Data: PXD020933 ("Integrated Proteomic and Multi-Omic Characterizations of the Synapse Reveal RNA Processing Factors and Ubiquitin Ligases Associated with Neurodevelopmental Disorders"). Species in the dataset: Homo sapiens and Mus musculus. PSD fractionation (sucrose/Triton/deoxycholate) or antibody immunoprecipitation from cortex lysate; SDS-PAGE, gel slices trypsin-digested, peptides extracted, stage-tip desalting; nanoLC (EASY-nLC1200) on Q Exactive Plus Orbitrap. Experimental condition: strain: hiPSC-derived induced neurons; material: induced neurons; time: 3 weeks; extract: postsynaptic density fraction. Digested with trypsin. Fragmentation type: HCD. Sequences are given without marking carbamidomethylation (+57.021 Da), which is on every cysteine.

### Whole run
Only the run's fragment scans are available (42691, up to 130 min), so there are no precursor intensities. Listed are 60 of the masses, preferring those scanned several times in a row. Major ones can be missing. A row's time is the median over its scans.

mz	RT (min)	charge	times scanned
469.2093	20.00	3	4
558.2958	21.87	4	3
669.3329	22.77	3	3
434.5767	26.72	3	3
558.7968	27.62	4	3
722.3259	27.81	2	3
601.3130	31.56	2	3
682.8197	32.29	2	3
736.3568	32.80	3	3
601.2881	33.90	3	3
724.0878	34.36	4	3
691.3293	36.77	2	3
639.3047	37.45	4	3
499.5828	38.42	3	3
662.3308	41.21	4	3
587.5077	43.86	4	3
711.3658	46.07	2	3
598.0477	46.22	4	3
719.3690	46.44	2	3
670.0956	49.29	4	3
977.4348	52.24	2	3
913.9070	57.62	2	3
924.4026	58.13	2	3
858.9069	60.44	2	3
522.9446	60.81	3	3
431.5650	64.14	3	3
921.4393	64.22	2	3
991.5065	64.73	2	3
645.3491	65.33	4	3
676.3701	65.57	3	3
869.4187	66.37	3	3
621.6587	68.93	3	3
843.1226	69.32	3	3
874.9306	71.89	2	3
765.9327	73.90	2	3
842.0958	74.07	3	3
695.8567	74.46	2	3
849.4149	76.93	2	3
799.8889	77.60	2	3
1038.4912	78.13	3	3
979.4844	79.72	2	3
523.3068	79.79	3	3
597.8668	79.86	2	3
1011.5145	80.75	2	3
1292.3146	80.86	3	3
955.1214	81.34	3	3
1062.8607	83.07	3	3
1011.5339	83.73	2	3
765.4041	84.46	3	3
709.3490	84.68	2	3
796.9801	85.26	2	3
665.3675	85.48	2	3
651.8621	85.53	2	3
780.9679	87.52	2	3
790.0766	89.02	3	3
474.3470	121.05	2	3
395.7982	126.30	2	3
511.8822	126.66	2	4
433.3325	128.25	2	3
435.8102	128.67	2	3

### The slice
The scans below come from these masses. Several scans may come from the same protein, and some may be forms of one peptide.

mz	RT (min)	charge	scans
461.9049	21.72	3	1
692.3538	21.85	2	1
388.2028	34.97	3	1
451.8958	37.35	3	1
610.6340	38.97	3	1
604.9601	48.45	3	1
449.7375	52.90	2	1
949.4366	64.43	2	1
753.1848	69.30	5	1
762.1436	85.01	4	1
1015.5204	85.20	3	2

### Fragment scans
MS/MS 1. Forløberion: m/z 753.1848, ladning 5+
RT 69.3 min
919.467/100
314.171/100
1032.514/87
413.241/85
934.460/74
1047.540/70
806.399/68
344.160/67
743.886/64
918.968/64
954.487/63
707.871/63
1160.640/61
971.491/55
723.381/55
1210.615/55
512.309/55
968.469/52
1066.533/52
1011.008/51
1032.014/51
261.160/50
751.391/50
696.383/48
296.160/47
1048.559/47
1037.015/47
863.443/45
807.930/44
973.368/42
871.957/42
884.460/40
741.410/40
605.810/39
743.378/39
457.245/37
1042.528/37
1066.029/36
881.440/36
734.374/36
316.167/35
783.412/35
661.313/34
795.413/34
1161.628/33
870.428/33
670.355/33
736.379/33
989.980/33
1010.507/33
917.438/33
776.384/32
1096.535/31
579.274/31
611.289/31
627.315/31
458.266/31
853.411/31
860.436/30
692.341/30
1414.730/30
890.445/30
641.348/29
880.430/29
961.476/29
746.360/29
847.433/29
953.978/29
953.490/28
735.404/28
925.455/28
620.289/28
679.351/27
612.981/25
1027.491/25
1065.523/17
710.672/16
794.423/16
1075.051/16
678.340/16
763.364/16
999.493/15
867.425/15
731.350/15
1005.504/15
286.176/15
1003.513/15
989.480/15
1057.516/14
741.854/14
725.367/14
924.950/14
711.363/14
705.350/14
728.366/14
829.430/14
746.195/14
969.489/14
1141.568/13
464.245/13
Assignments:
ion	m/z
y12	1414.73
y12^2+	707.87
y13^2+ +S	751.39
y14^2+ +L	807.93
y15^2+ +Q	871.96
y16^2+ +Y	953.49
y17^2+ +N	1010.51
b2 +FI	261.16
b10	1027.49
y15-NH3^2+	863.44
y18-H2O^2+	1065.52
y18-NH3^2+	1066.03
b15-NH3^2+	741.85
a10	999.49
y17^2+ M+1	1011.01
y18-NH3^2+ M+1	1066.53
Match: FILGSAHDADIGSNTLQNYQLSPSDHFSLINKEK with an M+2 precursor, 50% / FILGSAHDADIGSNTLQN[+0.9840]YQLSPSDHFSLINKEK with an M+1 precursor, 5%
Deamidation and a 13C precursor both add about 1 Da.
Protein: Protocadherin gamma-B4 (PCDHGB4, Q9UN71), if the peptide is right

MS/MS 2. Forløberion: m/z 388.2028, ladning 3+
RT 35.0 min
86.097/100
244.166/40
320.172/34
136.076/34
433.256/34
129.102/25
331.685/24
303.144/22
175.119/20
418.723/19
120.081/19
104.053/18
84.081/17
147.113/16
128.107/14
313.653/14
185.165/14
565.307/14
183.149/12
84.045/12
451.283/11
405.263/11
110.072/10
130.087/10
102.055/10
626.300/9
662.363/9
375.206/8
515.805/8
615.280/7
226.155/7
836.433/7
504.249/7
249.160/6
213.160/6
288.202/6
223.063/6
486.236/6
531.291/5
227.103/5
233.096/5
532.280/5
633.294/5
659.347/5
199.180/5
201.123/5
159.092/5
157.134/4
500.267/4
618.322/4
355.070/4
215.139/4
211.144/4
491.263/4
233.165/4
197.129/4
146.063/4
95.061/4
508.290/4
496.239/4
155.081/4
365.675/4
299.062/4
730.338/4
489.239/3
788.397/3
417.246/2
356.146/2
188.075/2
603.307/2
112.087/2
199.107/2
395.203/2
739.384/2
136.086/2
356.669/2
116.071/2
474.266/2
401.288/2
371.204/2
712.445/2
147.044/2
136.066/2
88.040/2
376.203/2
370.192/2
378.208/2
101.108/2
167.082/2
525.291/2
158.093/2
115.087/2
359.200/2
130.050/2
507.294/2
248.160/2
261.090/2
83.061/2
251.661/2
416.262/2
Assignments:
ion	m/z
y1 +K	147.11
y2 +P	244.17
y3 +M	375.21
y4 +E	504.25
y5 +E	633.29
y6 +P	730.34
y6^2+	365.68
y8^2+ +RI	500.27
b2 +YR	320.17
b3 +I	433.26
b5 +PE	659.35
b6 +E	788.40
y1-H2O	129.10
y1-NH3	130.09
y2-H2O	226.16
y4-H2O	486.24
y5-H2O	615.28
y6-H2O^2+	356.67
y8-H2O^2+	491.26
b2-NH3	303.14
a3	405.26
int IP-CO	183.15
int PE-CO	199.11
int IP	211.14
int PE	227.10
int EM-CO	233.10
int EM	261.09
int PEE	356.15
Imm-E-H2O	84.05
Imm-K-NH3	84.08
Imm-L/I	86.10
Imm-K	101.11
Imm-E	102.06
Imm-M	104.05
Imm-R-NH3	112.09
Imm-Y	136.08
Match: YRIPEEMPK, 99%
Protein: Protocadherin gamma-B4 (PCDHGB4, Q9UN71) (or a close relative)
Likely co-fragmented peptide: VLIPIHEANR [z=3] - y1 175.12, b2 213.16, y4 489.24, y5 626.30, y6 739.38, y7 836.43

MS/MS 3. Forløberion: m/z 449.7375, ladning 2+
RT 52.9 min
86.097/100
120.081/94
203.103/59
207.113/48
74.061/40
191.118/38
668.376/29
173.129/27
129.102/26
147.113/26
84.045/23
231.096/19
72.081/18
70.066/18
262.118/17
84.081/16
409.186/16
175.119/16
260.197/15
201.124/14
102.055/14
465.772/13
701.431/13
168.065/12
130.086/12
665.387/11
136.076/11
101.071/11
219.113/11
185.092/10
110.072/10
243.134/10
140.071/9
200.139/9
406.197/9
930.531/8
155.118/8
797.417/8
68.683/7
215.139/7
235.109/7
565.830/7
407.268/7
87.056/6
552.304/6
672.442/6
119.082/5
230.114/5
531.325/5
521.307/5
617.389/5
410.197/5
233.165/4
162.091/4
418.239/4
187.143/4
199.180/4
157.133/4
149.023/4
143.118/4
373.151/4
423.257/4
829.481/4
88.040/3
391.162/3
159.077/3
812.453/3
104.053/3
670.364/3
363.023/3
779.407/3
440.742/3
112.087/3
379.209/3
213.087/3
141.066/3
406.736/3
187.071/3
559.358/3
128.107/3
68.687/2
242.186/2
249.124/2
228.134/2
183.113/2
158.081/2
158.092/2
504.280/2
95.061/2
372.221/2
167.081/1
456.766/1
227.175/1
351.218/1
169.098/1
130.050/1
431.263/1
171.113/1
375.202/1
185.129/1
Assignments:
ion	m/z
y1 +K	147.11
y2 +L	260.20
y3 +F	407.27
y4 +N	521.31
y5 +F	668.38
y6 +E	797.42
b2 +TE	231.10
y1-H2O	129.10
y1-NH3	130.09
y2-H2O	242.19
y4-NH3	504.28
y6-H2O	779.41
b2-H2O	213.09
a1	74.06
a2	203.10
int EFN-H2O	373.15
int NFL	375.20
int EFN	391.16
int FNF	409.19
Imm-E-H2O	84.05
Imm-K-NH3	84.08
Imm-L/I	86.10
Imm-N	87.06
Imm-E	102.06
Imm-F	120.08
Match: TEFNFLK, 99%
Protein: Protocadherin gamma-B4 (PCDHGB4, Q9UN71) (or a close relative)

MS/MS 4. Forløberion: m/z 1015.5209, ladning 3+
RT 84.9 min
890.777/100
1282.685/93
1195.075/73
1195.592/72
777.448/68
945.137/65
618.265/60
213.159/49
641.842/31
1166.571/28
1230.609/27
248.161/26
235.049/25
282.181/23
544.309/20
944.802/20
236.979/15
Assignments:
ion	m/z
y2 +TK	248.16
y7	777.45
y12	1282.69
y12^2+	641.84
y27^3+	944.80
b2 +VL	213.16
b5 +YPA	544.31
int PAL	282.18
y27^3+ M+1	945.14
Match: VLYPALGPDGSALFDM[+15.9949]VPHAAEPGYLVTK, 60%
Protein: Protocadherin gamma-B4 (PCDHGB4, Q9UN71), if the peptide is right

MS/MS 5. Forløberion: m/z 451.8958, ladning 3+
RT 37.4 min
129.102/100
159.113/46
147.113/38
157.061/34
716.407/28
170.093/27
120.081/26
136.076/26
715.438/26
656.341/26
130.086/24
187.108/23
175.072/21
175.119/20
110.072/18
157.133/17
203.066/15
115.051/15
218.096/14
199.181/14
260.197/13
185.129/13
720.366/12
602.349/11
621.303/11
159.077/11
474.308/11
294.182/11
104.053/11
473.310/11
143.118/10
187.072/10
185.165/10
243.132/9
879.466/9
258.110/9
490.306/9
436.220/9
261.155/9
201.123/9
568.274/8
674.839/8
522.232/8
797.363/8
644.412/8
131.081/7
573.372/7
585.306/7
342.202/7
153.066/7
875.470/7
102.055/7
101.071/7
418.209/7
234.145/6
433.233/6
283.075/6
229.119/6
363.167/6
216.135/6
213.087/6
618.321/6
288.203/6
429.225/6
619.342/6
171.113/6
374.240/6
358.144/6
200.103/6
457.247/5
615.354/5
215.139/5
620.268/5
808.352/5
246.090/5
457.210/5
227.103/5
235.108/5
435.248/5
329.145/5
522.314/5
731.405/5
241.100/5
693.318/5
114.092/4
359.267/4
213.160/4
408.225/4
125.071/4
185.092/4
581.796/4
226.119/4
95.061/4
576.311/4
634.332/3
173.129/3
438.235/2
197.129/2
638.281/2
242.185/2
Assignments:
ion	m/z
y1 +K	147.11
y2 +L	260.20
y3 +V	359.27
y4 +M	490.31
y6 +PE	716.41
y7 +Y	879.47
y10^2+ +GSK	576.31
b2 +SD	203.07
b6	638.28
y1-H2O	129.10
y1-NH3	130.09
y2-H2O	242.19
b5-H2O	457.21
b6-H2O	620.27
a2	175.07
int PEM	358.14
int GSKY	436.22
Imm-E	102.06
Imm-M	104.05
Imm-Y	136.08
Match: SDGSKYPEMVLK, 99%
Protein: Protocadherin gamma-B4 (PCDHGB4, Q9UN71)
Likely co-fragmented peptide: DAAAVLVSR [z=2] - y1 175.12, b2 187.07, b3 258.11, b4 329.15, y5 573.37, y6 644.41

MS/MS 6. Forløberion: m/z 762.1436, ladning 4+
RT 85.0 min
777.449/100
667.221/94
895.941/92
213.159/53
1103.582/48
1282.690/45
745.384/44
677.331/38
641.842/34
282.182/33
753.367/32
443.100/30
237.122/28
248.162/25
Assignments:
ion	m/z
y2 +TK	248.16
y7	777.45
y12	1282.69
y12^2+	641.84
y16^2+	895.94
b2 +VL	213.16
int PAL	282.18
Match: VLYPALGPDGSALFDM[+15.9949]VPHAAEPGYLVTK with an M+1 precursor, 60%
Protein: Protocadherin gamma-B4 (PCDHGB4, Q9UN71), if the peptide is right

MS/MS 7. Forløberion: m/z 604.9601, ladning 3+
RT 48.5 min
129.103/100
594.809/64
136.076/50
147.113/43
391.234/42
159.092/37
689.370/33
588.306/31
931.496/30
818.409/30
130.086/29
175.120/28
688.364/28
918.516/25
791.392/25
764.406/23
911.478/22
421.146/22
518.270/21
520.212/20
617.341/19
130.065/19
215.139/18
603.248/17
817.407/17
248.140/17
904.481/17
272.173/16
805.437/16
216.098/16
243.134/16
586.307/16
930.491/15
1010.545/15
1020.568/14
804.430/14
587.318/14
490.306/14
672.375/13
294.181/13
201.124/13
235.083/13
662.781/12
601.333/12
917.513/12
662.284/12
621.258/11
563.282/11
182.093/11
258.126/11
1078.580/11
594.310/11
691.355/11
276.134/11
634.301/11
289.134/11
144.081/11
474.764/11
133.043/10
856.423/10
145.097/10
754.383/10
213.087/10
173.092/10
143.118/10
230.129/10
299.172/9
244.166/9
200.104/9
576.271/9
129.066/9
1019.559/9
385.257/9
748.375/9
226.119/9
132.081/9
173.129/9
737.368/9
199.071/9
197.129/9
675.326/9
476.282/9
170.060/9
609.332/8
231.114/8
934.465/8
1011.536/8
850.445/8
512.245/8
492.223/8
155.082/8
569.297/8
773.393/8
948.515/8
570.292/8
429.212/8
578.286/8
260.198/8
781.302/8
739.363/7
Assignments:
ion	m/z
y1 +K	147.11
y2 +F	294.18
y3 +P	391.23
y4 +V	490.31
y7 +EGD	791.39
y8 +L	904.48
b2 +HN[-17.0265]	235.08
b4 +GE	421.15
b5 +V	520.21
b6 +T	621.26
b7 +C	781.30
b10^2+ +KLE	576.27
b12^2+ +GD	662.28
y1-H2O	129.10
y1-NH3	130.09
y5-H2O	587.32
y5-NH3	588.31
y7-H2O	773.39
b6-H2O	603.25
a5	492.22
Imm-C(cam)	133.04
b12^2+ M+1	662.78
Match: HN[-17.0265]GEVTCKLEGDVPFK, 70%
Protein: Protocadherin gamma-B4 (PCDHGB4, Q9UN71), if the peptide is right

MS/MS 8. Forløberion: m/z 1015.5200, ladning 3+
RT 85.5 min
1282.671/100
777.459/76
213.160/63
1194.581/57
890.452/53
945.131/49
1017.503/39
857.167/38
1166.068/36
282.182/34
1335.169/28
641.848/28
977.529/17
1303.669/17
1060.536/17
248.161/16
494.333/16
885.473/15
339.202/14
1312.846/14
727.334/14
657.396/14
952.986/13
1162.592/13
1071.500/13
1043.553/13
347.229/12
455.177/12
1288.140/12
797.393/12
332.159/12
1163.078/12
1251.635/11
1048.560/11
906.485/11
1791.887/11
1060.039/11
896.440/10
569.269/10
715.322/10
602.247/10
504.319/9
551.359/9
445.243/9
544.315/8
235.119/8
Assignments:
ion	m/z
y2 +TK	248.16
y3 +V	347.23
y7	777.46
y8 +E	906.49
y9 +A	977.53
y10 +A	1048.56
y12 +PH	1282.67
y12^2+	641.85
y20^2+	1060.04
y22^2+ +PD	1166.07
y23^2+ +G	1194.58
y26^2+ +PAL	1335.17
y26^3+	890.45
b2 +VL	213.16
b5 +YPA	544.32
b6 +L	657.40
y8-NH3^2+	445.24
int PH	235.12
int PAL	282.18
int YPA	332.16
int PALG	339.20
y20^2+ M+1	1060.54
Match: VLYPALGPDGSALFDM[+15.9949]VPHAAEPGYLVTK, 90%
Protein: Protocadherin gamma-B4 (PCDHGB4, Q9UN71)

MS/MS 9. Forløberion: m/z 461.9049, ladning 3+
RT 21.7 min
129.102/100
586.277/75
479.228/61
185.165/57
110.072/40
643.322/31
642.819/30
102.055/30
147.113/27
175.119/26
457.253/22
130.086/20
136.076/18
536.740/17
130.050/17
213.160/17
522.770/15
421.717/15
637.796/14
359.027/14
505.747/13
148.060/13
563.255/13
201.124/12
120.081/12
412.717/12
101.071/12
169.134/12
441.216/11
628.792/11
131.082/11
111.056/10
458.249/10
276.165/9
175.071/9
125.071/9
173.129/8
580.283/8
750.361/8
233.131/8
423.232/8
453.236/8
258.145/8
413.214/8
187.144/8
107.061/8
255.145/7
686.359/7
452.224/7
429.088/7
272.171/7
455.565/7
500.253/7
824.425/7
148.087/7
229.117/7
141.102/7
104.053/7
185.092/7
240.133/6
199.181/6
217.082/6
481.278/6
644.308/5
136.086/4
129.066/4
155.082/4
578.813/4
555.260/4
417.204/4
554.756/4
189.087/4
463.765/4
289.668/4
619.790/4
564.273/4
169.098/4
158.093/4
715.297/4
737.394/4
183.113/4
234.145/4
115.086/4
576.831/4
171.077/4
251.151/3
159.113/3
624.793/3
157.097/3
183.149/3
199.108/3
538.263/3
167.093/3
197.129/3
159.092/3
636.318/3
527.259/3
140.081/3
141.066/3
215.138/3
Assignments:
ion	m/z
y1 +R	175.12
y2 +P	272.17
y4 +NA	457.25
y7^2+ +RND	421.72
y8^2+ +D	479.23
y9^2+ +D	536.74
y10^2+ +V	586.28
y11^2+ +L	642.82
b2 +VL	213.16
y1-NH3	158.09
y2-NH3	255.15
a2	185.17
y11^2+ M+1	643.32
Match: VLVDDRNDNAPR, 99%
Protein: Protocadherin gamma-B4 (PCDHGB4, Q9UN71)

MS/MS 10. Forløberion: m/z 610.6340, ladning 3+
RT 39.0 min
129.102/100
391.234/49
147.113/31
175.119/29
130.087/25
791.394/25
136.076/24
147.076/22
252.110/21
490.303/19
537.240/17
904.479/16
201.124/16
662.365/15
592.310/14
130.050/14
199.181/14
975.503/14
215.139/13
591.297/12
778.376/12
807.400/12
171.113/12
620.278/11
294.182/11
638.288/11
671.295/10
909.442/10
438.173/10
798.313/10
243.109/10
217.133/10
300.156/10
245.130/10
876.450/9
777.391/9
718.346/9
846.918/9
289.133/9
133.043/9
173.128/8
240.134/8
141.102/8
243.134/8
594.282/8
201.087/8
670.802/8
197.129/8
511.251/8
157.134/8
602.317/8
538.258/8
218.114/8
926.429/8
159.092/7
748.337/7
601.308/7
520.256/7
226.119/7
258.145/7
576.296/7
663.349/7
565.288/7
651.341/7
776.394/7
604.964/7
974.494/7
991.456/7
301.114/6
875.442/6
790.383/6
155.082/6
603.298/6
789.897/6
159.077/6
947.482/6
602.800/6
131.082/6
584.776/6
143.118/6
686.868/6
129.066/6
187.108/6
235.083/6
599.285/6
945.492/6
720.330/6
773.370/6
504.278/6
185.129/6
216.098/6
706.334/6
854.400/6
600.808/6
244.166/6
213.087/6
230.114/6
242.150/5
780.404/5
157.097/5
Assignments:
ion	m/z
y1 +K	147.11
y2 +F	294.18
y3 +P	391.23
y4 +V	490.30
y7 +EGD	791.39
y8 +L	904.48
y14^2+	789.90
y15^2+ +N	846.92
b2 +HN	252.11
b4 +GE	438.17
b5 +V	537.24
b6 +T	638.29
b9^2+ +CKL	520.26
b10^2+ +E	584.78
b12^2+ +GD	670.80
b13^2+ +V	720.33
y1-H2O	129.10
y1-NH3	130.09
b2-NH3	235.08
b6-H2O	620.28
b9-H2O^2+	511.25
prec-NH3^3+	604.96
int LEG	300.16
int NGE	301.11
Imm-C(cam)	133.04
Match: HNGEVTCKLEGDVPFK, 99%
Protein: Protocadherin gamma-B4 (PCDHGB4, Q9UN71)

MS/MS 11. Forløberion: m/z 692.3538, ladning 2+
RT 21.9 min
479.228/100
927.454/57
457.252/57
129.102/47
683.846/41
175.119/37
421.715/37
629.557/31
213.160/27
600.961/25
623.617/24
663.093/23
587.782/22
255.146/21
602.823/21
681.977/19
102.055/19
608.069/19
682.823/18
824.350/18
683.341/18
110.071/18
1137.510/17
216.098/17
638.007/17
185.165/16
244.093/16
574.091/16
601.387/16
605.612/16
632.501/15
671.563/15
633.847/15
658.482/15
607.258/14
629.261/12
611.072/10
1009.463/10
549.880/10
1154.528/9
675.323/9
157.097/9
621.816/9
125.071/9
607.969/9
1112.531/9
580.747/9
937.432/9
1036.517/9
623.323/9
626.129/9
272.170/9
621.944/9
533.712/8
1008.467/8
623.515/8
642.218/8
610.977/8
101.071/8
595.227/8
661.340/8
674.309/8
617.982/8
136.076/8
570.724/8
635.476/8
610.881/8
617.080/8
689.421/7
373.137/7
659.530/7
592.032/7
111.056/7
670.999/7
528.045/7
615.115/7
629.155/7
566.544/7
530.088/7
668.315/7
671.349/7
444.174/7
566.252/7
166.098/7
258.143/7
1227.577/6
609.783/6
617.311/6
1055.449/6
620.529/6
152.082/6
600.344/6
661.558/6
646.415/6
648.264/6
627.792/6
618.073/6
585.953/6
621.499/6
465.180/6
The same neutral mass as scan 9, at another charge and at about the same time. The peaks in common include that scan's b2, y1, y2, y4, y7^2+ and y8^2+.
Assignments:
ion	m/z
y1 +R	175.12
y2 +P	272.17
y4 +NA	457.25
y7^2+ +RND	421.72
y8^2+ +D	479.23
b2 +VL	213.16
b8	927.45
b10 +NA	1112.53
y2-NH3	255.15
y6-H2O	668.32
y9-NH3	1055.45
y10-NH3	1154.53
a2	185.17
prec-H2O^2+	683.34
prec-NH3^2+	683.85
Match: VLVDDRNDNAPR, 98%
Protein: Protocadherin gamma-B4 (PCDHGB4, Q9UN71)

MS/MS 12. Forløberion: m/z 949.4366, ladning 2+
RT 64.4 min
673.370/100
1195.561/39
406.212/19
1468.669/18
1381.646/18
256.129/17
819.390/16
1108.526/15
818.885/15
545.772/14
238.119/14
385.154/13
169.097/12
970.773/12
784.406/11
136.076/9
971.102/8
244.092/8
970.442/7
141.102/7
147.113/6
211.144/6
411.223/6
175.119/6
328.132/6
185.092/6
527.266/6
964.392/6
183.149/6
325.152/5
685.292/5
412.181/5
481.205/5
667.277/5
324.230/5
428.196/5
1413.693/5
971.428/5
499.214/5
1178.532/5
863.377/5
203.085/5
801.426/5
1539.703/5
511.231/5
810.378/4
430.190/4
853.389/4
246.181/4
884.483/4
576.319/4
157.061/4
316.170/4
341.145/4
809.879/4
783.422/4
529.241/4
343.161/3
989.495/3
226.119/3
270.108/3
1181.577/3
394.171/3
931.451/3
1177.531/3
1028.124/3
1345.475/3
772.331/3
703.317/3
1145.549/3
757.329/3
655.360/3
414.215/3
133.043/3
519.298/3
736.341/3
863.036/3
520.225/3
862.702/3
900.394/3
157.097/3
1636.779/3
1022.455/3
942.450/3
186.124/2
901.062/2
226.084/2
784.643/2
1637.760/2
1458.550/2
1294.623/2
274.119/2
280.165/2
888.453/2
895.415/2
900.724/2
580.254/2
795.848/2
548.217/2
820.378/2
Assignments:
ion	m/z
y1 +K	147.11
y2 +V	246.18
y3 +C	406.21
y4 +L	519.30
y5 +G	576.32
y6 +P	673.37
y7 +Q	801.43
y9 +CF	1108.53
y10 +S	1195.56
y11 +W	1381.65
y12 +S	1468.67
y13 +A	1539.70
y14 +P	1636.78
y14^2+	818.89
b5	430.19
y7-NH3	784.41
y10-NH3	1178.53
y14-H2O^2+	809.88
y14-NH3^2+	810.38
y15-H2O^2+	853.39
b2-H2O	157.06
b3-H2O	244.09
b4-H2O	341.15
b5-H2O	412.18
b6-H2O	499.21
b7-H2O	685.29
b8-H2O	772.33
int PA-CO	141.10
int SP-CO	157.10
int PA	169.10
int SP	185.09
int QP	226.12
int SPA-H2O	238.12
int SPA	256.13
int SW	274.12
int SSPA	343.16
int PGLC	428.20
int PGLCV	527.27
int PASWS	529.24
Imm-C(cam)	133.04
y14^2+ M+1	819.39
Match: SSSPASWSCFQPGLCVK, 99%
Protein: Protocadherin gamma-B4 (PCDHGB4, Q9UN71)

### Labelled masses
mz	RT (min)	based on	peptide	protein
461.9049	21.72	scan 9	VLVDDRNDNAPR	PCDHGB4
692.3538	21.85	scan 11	VLVDDRNDNAPR	PCDHGB4
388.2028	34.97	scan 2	YRIPEEMPK	PCDHGB4 (or a close relative)
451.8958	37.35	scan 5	SDGSKYPEMVLK	PCDHGB4
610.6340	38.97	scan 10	HNGEVTCKLEGDVPFK	PCDHGB4
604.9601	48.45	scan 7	HN[-17.0265]GEVTCKLEGDVPFK (uncertain)	PCDHGB4, if the peptide is right
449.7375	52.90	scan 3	TEFNFLK	PCDHGB4 (or a close relative)
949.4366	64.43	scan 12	SSSPASWSCFQPGLCVK	PCDHGB4
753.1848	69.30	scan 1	FILGSAHDADIGSNTLQNYQLSPSDHFSLINKEK with an M+2 precursor (only a guess)	PCDHGB4, if the peptide is right
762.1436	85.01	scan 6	VLYPALGPDGSALFDM[+15.9949]VPHAAEPGYLVTK with an M+1 precursor (uncertain)	PCDHGB4, if the peptide is right
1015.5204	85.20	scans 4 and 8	VLYPALGPDGSALFDM[+15.9949]VPHAAEPGYLVTK	PCDHGB4

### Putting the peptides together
- Scans 2, 3, 5, 8, 9, 10, 11 and 12: 7 peptides of Protocadherin gamma-B4 (PCDHGB4, Q9UN71). These scans cover residues 35-43, 186-197, 376-391, 548-588, 716-732 and 760-766 of its 923 residues. 2 of the peptides could also come from a close relative. Scans 1, 4, 6 and 7 may belong here too.